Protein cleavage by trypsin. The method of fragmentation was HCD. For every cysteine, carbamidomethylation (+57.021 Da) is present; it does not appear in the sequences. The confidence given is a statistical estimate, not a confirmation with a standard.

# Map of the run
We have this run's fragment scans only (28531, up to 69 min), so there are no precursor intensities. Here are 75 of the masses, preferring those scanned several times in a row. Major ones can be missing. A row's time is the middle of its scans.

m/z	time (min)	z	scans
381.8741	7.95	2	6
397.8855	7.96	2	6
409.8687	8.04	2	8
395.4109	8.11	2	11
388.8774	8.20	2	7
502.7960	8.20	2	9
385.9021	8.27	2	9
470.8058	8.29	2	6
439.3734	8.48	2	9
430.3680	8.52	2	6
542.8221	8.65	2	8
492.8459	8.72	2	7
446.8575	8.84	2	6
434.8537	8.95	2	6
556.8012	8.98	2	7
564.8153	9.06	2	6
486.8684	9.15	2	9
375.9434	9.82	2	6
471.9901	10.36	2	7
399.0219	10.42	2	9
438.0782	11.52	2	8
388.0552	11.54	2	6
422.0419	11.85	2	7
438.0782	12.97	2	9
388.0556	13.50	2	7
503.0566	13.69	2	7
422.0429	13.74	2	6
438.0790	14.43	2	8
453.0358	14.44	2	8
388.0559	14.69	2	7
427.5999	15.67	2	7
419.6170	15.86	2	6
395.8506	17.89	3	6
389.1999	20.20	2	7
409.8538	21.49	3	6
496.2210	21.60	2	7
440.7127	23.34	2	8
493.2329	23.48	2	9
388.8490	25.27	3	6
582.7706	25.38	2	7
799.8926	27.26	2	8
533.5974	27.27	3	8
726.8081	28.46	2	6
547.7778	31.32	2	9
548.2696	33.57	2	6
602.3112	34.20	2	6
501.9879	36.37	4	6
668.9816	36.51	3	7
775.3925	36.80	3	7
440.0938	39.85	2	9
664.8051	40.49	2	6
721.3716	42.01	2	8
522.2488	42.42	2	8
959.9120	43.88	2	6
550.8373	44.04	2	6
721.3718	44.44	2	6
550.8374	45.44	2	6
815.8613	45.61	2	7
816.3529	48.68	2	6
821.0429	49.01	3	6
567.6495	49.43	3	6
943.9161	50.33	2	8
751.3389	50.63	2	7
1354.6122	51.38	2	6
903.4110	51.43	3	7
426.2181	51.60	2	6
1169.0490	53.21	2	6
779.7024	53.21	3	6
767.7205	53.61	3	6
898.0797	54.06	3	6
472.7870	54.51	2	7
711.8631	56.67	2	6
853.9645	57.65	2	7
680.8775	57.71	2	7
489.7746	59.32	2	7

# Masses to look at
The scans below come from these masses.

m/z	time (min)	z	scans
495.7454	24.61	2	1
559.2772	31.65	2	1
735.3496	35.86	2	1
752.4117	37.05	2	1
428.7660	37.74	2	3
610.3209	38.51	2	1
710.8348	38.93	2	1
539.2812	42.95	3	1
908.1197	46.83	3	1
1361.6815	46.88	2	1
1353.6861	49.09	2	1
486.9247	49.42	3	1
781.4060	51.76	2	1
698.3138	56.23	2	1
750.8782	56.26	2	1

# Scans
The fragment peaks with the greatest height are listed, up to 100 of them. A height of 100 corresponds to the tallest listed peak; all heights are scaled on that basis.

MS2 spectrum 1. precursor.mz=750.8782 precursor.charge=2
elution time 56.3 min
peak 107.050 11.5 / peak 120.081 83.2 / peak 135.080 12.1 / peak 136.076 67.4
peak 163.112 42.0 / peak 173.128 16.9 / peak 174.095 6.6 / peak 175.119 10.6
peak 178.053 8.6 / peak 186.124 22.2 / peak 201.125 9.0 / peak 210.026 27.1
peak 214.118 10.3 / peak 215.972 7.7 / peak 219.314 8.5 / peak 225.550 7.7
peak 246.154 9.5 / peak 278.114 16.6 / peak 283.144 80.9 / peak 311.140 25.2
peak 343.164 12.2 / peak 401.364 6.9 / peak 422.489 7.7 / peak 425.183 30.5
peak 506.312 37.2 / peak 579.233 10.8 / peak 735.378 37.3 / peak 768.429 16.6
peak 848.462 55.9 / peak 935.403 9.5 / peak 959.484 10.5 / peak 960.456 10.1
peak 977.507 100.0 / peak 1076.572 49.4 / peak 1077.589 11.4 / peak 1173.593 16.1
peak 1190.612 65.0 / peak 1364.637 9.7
Possible identities:
- FYNVELNDFIAR (prob. 99%)
Matched peaks:
imm F	120.081
imm Y	136.076
y1	175.119
internal-NV-CO	186.124
internal-NV	214.118
y2	246.154
internal-YN	278.114
a2	283.144
b2	311.140
internal-NVE	343.164
b3	425.183
y4	506.312
y6	735.378
y7	848.462
y8	977.507
y9	1076.572
y10-NH3	1173.593
y10	1190.612

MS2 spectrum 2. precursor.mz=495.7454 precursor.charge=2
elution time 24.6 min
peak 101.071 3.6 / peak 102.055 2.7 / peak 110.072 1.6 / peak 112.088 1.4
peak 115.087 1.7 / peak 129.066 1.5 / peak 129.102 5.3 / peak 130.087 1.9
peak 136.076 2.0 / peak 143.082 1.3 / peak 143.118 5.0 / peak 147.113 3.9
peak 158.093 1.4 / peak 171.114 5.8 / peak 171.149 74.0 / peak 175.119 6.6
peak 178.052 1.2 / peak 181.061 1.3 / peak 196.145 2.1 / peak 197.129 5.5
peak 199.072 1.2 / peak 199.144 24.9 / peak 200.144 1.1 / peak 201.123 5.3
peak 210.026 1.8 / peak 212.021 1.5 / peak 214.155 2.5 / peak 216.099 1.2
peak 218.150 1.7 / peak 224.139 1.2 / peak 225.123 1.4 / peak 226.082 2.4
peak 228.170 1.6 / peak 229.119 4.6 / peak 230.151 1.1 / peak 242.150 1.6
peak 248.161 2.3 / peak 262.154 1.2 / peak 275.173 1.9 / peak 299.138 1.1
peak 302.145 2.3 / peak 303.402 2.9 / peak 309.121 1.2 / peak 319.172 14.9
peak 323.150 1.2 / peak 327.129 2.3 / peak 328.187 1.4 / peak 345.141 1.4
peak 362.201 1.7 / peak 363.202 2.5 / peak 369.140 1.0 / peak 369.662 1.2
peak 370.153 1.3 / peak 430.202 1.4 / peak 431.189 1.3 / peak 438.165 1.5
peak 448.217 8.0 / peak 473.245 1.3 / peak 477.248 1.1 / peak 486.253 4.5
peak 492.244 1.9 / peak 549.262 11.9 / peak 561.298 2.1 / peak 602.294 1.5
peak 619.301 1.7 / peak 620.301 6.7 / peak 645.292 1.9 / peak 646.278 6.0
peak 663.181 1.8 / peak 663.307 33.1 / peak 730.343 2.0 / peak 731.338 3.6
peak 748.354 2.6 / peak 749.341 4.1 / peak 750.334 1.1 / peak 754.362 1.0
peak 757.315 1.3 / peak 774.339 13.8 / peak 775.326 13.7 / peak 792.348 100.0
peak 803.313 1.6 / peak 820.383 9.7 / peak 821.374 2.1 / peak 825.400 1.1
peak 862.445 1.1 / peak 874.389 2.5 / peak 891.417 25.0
Possible identities:
- VVENTEGSR (prob. 99%)
Matched peaks:
imm E	102.055
imm R-NH3	112.088
y1-NH3	158.093
a2	171.149
y1	175.119
b2	199.144
internal-VE-CO	201.123
y4-NH3^2+	216.099
internal-VE	229.119
y2	262.154
y3-NH3	302.145
y3	319.172
y6-H2O^2+	323.150
internal-ENT-H2O	327.129
b3	328.187
internal-ENT	345.141
y4-H2O	430.202
y4-NH3	431.189
y4	448.217
y5	549.262
y6-H2O	645.292
y6-NH3	646.278
y6	663.307
y7-H2O	774.339
y7-NH3	775.326
y7	792.348
y8-NH3	874.389
y8	891.417

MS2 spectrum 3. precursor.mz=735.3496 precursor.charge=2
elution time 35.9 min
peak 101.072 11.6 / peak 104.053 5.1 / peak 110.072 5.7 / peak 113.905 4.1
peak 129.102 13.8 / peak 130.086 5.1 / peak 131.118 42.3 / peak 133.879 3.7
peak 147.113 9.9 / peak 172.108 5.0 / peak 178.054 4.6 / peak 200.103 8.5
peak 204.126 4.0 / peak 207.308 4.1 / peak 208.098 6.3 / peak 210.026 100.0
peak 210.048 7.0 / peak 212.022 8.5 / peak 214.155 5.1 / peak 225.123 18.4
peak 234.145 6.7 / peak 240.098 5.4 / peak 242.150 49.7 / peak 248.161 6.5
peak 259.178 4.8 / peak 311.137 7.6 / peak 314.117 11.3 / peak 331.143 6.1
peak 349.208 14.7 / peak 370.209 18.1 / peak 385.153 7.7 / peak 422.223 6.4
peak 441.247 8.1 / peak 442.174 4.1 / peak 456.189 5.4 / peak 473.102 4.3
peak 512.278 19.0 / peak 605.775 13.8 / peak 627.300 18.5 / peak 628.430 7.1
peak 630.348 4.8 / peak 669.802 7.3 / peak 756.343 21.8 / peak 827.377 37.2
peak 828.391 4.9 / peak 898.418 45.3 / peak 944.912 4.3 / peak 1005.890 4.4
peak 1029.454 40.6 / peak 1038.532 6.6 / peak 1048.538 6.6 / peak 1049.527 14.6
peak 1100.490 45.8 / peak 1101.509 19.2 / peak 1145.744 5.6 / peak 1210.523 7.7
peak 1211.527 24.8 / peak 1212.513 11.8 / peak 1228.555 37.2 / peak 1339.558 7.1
Possible identities:
- LQQAMAAEDYTTK (prob. 99%)
Matched peaks:
imm Q	101.072
imm M	104.053
y1-H2O	129.102
y1-NH3	130.086
y1	147.113
internal-QA-CO	172.108
internal-QA	200.103
a2	214.155
b2-NH3	225.123
b2	242.150
y2	248.161
internal-QAM	331.143
y3	349.208
b3	370.209
b4	441.247
y4	512.278
y11-H2O^2+	605.775
y5	627.300
y12-H2O^2+	669.802
y6	756.343
y7	827.377
y8	898.418
y9	1029.454
y10	1100.490
y11-NH3	1211.527
y11	1228.555

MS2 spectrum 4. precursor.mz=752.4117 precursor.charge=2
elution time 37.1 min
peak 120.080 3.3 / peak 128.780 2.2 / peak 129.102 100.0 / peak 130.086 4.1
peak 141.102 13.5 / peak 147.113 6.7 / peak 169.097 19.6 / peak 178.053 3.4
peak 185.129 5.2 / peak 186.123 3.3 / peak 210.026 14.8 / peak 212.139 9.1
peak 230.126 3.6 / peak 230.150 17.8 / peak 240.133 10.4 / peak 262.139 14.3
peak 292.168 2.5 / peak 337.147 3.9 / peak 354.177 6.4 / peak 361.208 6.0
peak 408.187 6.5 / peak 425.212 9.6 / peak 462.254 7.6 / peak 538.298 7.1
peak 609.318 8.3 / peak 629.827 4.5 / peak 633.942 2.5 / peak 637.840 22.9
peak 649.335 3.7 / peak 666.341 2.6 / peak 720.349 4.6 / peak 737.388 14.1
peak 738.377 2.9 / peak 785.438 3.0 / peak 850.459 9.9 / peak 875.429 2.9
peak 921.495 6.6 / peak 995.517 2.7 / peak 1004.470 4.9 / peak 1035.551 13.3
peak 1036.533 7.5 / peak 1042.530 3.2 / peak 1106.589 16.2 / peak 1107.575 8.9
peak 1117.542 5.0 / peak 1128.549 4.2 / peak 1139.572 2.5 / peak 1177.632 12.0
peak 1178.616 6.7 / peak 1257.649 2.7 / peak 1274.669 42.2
Possible identities:
- TKPAANAIQFTVDK (prob. 99%)
Matched peaks:
imm F	120.080
y1-H2O	129.102
y1-NH3	130.086
internal-PA-CO	141.102
y1	147.113
internal-PA	169.097
internal-AI	185.129
b2-H2O	212.139
b2	230.150
internal-PAA	240.133
y2	262.139
internal-PAAN	354.177
y3	361.208
internal-PAANA	425.212
y4	462.254
internal-PAANAI	538.298
y5	609.318
y12^2+	637.840
y6-NH3	720.349
y6	737.388
y7	850.459
y8	921.495
y9	1035.551
y10	1106.589
y11	1177.632
y12-NH3	1257.649
y12	1274.669

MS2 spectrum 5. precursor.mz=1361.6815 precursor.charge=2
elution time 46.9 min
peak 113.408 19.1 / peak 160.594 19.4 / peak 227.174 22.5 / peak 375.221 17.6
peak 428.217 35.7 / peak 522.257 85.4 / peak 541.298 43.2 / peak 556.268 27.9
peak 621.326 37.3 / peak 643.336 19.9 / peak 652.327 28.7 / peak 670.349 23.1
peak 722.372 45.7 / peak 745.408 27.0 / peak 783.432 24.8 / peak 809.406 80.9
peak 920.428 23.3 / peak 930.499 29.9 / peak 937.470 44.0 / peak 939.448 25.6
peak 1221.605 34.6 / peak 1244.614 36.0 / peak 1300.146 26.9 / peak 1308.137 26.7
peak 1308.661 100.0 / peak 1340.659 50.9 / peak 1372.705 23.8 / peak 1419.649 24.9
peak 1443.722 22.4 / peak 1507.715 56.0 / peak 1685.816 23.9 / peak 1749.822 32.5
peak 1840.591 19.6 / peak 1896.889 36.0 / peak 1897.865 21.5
Possible identities:
- ILENAQRFNQAQSGNIQSTVM[Oxidation]LDK at M+1 (prob. 90%)
Matched peaks:
b2	227.174
y3	375.221
y4	522.257
b5	541.298
y5	621.326
b6-NH3	652.327
y6	722.372
y7-CH4SO	745.408
y7	809.406
y8-NH3	920.428
y8	937.470
y11	1221.605
y12	1308.661
y13-CH4SO	1372.705
y14	1507.715
y16	1749.822
y17	1896.889

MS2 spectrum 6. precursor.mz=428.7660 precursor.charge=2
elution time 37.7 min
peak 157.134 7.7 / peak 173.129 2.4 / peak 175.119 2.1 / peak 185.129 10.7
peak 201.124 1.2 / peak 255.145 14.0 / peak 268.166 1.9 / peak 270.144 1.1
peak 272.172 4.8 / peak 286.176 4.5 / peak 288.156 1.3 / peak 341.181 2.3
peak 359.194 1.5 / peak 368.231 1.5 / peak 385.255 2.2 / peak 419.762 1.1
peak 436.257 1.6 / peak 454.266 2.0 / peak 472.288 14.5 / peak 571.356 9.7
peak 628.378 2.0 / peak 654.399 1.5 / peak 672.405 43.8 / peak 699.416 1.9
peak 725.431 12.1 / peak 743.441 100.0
Possible identities:
- VTIASLPR (prob. 85%)
Matched peaks:
a2	173.129
y1	175.119
b2	201.124
y2-NH3	255.145
y2	272.172
y3-NH3	368.231
y3	385.255
precursor-H2O^2+	419.762
b5-H2O	454.266
y4	472.288

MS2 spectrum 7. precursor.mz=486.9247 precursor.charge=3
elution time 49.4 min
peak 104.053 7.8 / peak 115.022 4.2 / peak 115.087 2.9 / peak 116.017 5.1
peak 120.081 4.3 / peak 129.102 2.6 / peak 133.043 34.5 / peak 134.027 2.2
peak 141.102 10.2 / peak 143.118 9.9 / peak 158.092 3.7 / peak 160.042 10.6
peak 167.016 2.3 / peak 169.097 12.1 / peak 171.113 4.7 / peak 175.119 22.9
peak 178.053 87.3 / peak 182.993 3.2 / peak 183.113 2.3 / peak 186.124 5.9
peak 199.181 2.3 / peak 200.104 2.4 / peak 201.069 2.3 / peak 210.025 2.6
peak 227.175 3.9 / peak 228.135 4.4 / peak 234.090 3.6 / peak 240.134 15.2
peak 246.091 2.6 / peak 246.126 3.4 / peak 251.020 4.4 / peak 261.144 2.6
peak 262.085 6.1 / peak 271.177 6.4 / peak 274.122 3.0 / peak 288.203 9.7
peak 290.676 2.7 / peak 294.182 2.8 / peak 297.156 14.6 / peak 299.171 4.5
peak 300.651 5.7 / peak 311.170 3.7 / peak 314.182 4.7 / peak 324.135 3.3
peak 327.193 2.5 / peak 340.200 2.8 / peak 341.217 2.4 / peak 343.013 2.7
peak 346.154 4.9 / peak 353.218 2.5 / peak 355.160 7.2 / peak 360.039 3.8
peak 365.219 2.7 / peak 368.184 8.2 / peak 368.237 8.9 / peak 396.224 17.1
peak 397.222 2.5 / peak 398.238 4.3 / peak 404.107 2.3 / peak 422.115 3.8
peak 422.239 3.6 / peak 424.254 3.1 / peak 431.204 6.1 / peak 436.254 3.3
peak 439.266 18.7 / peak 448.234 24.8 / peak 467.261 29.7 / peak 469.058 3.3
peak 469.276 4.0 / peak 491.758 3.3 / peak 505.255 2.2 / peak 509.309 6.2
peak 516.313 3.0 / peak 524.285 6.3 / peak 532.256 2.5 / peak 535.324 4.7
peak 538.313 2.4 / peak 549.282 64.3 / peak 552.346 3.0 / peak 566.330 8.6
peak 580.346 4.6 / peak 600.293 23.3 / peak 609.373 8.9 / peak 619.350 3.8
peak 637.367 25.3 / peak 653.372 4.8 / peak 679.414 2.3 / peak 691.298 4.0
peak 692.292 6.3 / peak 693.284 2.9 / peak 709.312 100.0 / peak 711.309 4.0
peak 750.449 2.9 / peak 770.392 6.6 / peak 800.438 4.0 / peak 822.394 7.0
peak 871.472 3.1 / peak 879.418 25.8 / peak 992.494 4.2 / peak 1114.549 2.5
Possible identities:
- APAAGVLGLCTCLR (prob. 99%)
Matched peaks:
imm C(cam)	133.043
a2	141.102
internal-LG-CO	143.118
y1-NH3	158.092
b2	169.097
internal-LG	171.113
y1	175.119
internal-AAG	200.104
internal-AGV	228.135
internal-CT-CO	234.090
b3	240.134
internal-LC-CO	246.126
internal-CT	262.085
y2-NH3	271.177
internal-LC	274.122
y2	288.203
internal-PAAG	297.156
internal-AAGV	299.171
b4	311.170
internal-AGVL	341.217
y5-H2O^2+	346.154
y5^2+	355.160
internal-PAAGV	396.224
internal-CTC-H2O	404.107
internal-CTC	422.115
y3-NH3	431.204
a6	439.266
y3	448.234
b6	467.261
internal-PAAGVL	509.309
y4-NH3	532.256
y4	549.282
a7	552.346
b7	580.346
a8	609.373
b8-H2O	619.350
b8	637.367
y5-H2O	691.298
y5-NH3	692.292
y5	709.312
b9	750.449
y6	822.394
y7	879.418
y8	992.494

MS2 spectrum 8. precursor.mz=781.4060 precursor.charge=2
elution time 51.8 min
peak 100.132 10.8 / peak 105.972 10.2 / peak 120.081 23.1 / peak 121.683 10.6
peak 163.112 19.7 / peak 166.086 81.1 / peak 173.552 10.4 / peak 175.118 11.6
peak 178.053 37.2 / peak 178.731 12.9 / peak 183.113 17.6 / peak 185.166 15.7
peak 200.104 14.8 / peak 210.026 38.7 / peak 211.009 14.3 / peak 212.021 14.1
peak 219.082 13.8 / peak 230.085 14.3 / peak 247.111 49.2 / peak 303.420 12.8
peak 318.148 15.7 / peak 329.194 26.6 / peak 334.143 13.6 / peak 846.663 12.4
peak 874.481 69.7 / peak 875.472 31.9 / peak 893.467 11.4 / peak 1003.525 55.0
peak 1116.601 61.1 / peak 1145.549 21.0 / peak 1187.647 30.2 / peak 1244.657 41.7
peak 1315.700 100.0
Possible identities:
- VM[Oxidation]AGALEGELFVGPR (prob. 70%)
- VM[Oxidation]AGALEGEIFVGPR (prob. 30%)
Matched peaks (top candidate):
imm F	120.081
y1	175.118
b2-CH4SO	183.113
internal-AGA	200.104
b2	247.111
b3	318.148
y3	329.194
y8	874.481
y9	1003.525
y10	1116.601
y11	1187.647
y12	1244.657
y13	1315.700

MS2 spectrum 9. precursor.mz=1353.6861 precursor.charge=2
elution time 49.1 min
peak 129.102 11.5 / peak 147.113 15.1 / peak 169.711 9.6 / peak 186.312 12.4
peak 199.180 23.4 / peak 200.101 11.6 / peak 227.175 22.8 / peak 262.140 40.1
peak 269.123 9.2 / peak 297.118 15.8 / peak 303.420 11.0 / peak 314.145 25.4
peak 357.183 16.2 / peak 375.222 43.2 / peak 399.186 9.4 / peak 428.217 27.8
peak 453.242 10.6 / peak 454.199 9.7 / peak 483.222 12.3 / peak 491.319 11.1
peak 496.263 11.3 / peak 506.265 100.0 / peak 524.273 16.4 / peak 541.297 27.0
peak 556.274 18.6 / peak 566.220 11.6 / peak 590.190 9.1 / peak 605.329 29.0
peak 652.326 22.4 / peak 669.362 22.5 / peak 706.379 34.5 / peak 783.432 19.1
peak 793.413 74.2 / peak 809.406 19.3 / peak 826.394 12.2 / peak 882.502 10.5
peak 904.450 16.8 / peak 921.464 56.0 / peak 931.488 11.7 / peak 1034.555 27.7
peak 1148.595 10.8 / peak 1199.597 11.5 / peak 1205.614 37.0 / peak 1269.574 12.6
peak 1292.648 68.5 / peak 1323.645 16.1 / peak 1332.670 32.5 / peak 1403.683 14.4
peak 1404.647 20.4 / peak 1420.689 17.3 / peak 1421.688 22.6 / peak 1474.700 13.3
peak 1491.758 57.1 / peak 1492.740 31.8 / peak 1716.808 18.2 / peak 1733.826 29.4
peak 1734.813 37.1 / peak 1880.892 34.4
Possible identities:
- ILENAQRFNQAQSGNIQSTVMLDK at M+1 (prob. 95%)
Matched peaks:
y1-H2O	129.102
y1	147.113
a2	199.180
internal-AQ	200.101
b2	227.175
y2	262.140
internal-NAQ	314.145
y3	375.222
b4-NH3	453.242
y4	506.265
b5-NH3	524.273
b5	541.297
y5	605.329
b6-NH3	652.326
b6	669.362
y6	706.379
y7	793.413
y8-NH3	904.450
y8	921.464
y9	1034.555
y10	1148.595
y11	1205.614
y12	1292.648
y13-NH3	1403.683
y13	1420.689
y13 M+1	1421.688
y14-NH3	1474.700
y14	1491.758
y16-NH3	1716.808
y16	1733.826
y17	1880.892

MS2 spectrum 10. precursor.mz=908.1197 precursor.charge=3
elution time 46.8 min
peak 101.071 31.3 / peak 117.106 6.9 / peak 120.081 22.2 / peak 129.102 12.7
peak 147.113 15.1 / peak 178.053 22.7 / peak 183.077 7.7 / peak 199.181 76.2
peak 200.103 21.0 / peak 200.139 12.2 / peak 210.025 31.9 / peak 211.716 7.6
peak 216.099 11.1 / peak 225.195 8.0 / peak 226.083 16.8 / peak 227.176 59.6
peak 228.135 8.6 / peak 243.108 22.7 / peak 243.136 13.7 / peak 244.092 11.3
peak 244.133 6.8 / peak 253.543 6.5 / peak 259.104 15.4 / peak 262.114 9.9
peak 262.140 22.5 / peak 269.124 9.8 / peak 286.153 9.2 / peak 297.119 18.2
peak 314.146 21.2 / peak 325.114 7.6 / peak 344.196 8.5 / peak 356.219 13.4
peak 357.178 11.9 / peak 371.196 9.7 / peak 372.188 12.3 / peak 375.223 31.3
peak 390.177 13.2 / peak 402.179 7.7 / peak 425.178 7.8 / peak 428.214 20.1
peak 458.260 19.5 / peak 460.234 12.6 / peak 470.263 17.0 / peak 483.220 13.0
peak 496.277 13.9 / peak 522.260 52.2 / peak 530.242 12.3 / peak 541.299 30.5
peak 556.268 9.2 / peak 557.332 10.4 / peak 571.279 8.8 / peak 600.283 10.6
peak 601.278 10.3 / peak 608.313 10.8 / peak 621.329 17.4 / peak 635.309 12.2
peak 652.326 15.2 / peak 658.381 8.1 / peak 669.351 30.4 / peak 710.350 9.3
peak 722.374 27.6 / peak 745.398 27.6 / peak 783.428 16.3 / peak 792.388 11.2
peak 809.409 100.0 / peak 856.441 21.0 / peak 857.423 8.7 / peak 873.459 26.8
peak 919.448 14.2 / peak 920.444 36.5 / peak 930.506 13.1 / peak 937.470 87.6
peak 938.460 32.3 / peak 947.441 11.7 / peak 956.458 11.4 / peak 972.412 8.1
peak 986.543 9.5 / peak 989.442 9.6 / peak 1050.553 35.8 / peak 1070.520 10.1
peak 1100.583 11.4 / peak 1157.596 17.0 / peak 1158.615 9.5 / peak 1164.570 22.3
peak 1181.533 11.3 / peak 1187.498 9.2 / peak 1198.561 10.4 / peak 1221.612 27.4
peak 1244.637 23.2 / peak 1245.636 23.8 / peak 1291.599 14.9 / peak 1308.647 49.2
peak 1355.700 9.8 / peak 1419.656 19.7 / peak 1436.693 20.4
Possible identities:
- ILENAQRFN[Deamidated]QAQSGNIQSTVM[Oxidation]LDK (prob. 60%)
- ILENAQ[Deamidated]RFNQAQSGNIQSTVM[Oxidation]LDK (prob. 15%)
- ILENAQRFNQ[Deamidated]AQSGNIQSTVM[Oxidation]LDK (prob. 10%)
Matched peaks (top candidate):
imm Q	101.071
imm F	120.081
y1-H2O	129.102
y1	147.113
a2	199.181
internal-AQ	200.103
internal-NI-CO	200.139
internal-QS	216.099
internal-EN-H2O	226.083
b2	227.176
internal-NI	228.135
internal-LE	243.136
internal-EN	244.092
y2-H2O	244.133
internal-SGN	259.104
y2	262.140
internal-NAQ	314.146
b3	356.219
internal-LEN	357.178
internal-SGNI	372.188
y3	375.223
internal-LENA	428.214
y4-CH4SO	458.260
y8-H2O^2+	460.234
b4	470.263
y4	522.260
b5	541.299
y5-CH4SO	557.332
b10^2+	608.313
y5	621.329
b11-NH3^2+	635.309
b6-NH3	652.326
y6-CH4SO	658.381
b6	669.351
y13-NH3^2+	710.350
y6	722.374
y7-NH3	792.388
y7	809.409
y8-H2O	919.448
y8-NH3	920.444
y8	937.470
y9	1050.553
b9-NH3	1070.520
y11	1221.612
y12	1308.647
y13	1436.693

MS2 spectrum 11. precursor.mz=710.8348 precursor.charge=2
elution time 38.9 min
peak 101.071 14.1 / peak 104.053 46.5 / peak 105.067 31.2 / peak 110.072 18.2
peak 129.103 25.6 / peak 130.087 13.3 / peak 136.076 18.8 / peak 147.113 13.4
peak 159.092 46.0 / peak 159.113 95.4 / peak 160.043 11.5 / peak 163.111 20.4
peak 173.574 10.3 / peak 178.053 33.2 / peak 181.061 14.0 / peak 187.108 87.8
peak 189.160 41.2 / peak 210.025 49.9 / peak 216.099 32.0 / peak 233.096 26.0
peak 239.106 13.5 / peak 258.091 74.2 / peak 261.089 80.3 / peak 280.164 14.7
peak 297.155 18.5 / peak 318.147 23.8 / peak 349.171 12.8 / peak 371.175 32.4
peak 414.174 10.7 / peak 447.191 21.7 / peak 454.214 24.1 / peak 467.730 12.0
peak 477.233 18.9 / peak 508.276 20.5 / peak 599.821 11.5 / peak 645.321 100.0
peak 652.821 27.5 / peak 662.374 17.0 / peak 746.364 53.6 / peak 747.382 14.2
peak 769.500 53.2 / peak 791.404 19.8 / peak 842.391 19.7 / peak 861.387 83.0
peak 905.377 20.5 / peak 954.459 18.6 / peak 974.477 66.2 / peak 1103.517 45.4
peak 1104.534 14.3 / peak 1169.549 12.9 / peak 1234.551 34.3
Possible identities:
- SVMEIDTPAQSDK (prob. 99%)
Matched peaks:
imm Q	101.071
imm M	104.053
y1-H2O	129.103
y1-NH3	130.087
y1	147.113
a2	159.113
b2	187.108
internal-QS	216.099
internal-ME-CO	233.096
internal-ME	261.089
internal-PAQ	297.155
b3	318.147
y3	349.171
b4	447.191
y4	477.233
y6	645.321
y7	746.364
y8	861.387
y9	974.477
y10	1103.517
y11	1234.551

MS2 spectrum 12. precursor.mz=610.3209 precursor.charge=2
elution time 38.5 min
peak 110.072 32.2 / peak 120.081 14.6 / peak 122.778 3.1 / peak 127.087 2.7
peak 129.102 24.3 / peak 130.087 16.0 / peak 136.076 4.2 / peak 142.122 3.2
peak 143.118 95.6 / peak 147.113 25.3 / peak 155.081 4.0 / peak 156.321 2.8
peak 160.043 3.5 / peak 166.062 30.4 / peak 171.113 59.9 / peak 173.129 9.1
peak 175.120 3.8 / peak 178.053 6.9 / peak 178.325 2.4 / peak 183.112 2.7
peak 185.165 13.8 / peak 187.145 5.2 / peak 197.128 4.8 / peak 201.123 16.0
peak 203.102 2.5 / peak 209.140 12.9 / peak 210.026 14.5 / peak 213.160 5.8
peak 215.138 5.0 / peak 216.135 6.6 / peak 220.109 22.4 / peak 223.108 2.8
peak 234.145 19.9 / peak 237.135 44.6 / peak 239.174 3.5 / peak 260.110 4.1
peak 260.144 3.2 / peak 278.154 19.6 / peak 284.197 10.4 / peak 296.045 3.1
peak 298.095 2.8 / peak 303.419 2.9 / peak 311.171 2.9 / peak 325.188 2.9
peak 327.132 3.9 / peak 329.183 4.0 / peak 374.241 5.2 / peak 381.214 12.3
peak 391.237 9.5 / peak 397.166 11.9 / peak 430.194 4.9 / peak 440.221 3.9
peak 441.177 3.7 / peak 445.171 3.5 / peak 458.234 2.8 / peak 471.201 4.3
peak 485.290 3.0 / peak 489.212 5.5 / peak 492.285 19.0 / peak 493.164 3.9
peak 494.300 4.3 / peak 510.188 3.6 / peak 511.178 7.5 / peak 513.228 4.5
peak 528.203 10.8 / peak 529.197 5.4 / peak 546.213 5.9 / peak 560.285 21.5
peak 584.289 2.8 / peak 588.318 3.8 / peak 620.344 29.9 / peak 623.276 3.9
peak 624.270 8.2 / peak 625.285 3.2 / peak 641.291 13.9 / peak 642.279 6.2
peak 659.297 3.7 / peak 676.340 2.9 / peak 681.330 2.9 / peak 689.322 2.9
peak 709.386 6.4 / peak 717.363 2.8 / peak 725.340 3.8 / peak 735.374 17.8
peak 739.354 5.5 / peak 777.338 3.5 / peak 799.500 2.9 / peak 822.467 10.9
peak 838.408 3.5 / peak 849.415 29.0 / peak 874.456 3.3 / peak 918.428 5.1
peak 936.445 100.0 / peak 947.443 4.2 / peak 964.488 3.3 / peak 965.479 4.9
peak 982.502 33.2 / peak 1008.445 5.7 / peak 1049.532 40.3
Possible identities:
- AVISNDGATIMK (prob. 99%)
Matched peaks:
y1-H2O	129.102
y1-NH3	130.087
a2	143.118
y1	147.113
b2	171.113
internal-IS-CO	173.129
internal-IS-H2O	183.112
internal-VI-CO	185.165
internal-TI-CO	187.145
internal-TI-H2O	197.128
internal-IS	201.123
internal-VI	213.160
internal-TI	215.138
y2-H2O	260.144
y2	278.154
b3	284.197
y3	391.237
internal-ISND	430.194
y4	492.285
y6	620.344
y7-H2O	717.363
y7	735.374
y8	849.415
y9-H2O	918.428
y9	936.445
y10	1049.532

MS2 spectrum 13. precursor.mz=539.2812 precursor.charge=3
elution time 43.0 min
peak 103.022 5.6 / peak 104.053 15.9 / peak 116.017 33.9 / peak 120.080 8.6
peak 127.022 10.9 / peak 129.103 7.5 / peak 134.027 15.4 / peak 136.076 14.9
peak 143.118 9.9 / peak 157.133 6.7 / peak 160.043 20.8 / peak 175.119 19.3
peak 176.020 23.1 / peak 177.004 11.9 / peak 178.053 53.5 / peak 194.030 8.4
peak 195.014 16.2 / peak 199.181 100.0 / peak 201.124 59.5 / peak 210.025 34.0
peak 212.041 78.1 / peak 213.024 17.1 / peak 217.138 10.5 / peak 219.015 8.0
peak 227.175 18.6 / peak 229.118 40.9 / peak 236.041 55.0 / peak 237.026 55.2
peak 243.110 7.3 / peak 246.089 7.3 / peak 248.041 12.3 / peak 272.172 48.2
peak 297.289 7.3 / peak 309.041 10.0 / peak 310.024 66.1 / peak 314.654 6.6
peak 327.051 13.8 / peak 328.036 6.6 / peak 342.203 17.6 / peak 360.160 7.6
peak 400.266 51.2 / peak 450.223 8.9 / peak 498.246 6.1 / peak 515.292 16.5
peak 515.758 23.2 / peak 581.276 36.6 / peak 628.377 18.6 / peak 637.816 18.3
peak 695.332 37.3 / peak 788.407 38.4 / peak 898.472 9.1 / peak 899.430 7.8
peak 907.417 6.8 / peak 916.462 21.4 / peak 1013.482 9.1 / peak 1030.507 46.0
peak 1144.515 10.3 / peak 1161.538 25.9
Possible identities:
- IIDIMNQCIDKPR (prob. 99%)
Matched peaks:
imm M	104.053
y1	175.119
a2	199.181
internal-ID-CO	201.124
b2	227.175
internal-ID	229.118
internal-NQ	243.110
internal-MN	246.089
y2	272.172
b3	342.203
internal-DIM	360.160
y3	400.266
y7-NH3^2+	450.223
y4	515.292
y8^2+	515.758
y9^2+	581.276
y5	628.377
y10^2+	637.816
y11^2+	695.332
y6	788.407
y7-NH3	899.430
y7	916.462
y8-NH3	1013.482
y8	1030.507
y9-NH3	1144.515
y9	1161.538

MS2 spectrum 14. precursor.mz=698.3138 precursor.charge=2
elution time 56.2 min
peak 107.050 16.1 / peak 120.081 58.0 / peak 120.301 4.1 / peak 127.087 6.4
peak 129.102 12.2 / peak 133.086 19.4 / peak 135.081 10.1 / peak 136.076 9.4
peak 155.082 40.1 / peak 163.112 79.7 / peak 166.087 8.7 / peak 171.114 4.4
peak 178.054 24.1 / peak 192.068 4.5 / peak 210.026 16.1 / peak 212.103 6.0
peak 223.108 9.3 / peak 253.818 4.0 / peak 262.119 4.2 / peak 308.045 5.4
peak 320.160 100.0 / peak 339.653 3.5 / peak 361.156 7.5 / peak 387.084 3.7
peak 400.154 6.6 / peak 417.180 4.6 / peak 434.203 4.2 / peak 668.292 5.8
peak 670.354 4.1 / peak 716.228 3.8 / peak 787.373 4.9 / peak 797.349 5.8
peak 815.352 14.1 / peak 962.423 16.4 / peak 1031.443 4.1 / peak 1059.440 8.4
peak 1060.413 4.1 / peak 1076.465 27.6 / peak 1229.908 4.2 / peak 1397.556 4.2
Possible identities:
- KSN[Deamidated]YSSFFNPGF (prob. 75%)
Matched peaks:
imm F	120.081
internal-PG-CO	127.087
imm Y	136.076
internal-PG	155.082
y1	166.087
internal-NP	212.103
y2	223.108
internal-FN	262.119
y3	320.160
y4-NH3	417.180
y4	434.203
b6	668.292
b7-H2O	797.349
b7	815.352
b8	962.423
b9-NH3	1059.440
b9	1076.465

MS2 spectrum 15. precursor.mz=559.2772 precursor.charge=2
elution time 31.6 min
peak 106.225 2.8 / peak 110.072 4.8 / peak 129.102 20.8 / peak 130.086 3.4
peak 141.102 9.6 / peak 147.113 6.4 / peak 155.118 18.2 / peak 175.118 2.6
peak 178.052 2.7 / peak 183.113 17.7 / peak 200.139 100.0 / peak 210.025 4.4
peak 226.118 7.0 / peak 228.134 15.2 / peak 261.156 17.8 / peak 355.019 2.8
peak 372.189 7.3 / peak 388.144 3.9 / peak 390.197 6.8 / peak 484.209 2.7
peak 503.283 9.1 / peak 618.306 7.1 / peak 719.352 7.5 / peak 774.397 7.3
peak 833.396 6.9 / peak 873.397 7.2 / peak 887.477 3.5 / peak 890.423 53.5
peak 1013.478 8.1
Possible identities:
- NIGNTDLENK (prob. 99%)
Matched peaks:
y1-H2O	129.102
y1-NH3	130.086
y1	147.113
a2	200.139
b2	228.134
y2	261.156
y3-H2O	372.189
internal-GNTD	388.144
y3	390.197
y4	503.283
y5	618.306
y6	719.352
y7	833.396
y8-NH3	873.397
y8	890.423

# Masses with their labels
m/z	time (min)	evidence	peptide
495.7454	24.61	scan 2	VVENTEGSR
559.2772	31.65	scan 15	NIGNTDLENK
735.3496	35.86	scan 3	LQQAMAAEDYTTK
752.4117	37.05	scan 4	TKPAANAIQFTVDK
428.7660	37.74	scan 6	VTIASLPR
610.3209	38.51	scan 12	AVISNDGATIMK
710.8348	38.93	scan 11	SVMEIDTPAQSDK
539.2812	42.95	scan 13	IIDIMNQCIDKPR
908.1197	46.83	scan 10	ILENAQRFN[Deamidated]QAQSGNIQSTVM[Oxidation]LDK (uncertain)
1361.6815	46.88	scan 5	ILENAQRFNQAQSGNIQSTVM[Oxidation]LDK at M+1
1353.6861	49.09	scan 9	ILENAQRFNQAQSGNIQSTVMLDK at M+1
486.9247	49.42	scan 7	APAAGVLGLCTCLR
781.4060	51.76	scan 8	VM[Oxidation]AGALEGELFVGPR (I or L uncertain)
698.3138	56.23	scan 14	KSN[Deamidated]YSSFFNPGF (uncertain)
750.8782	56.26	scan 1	FYNVELNDFIAR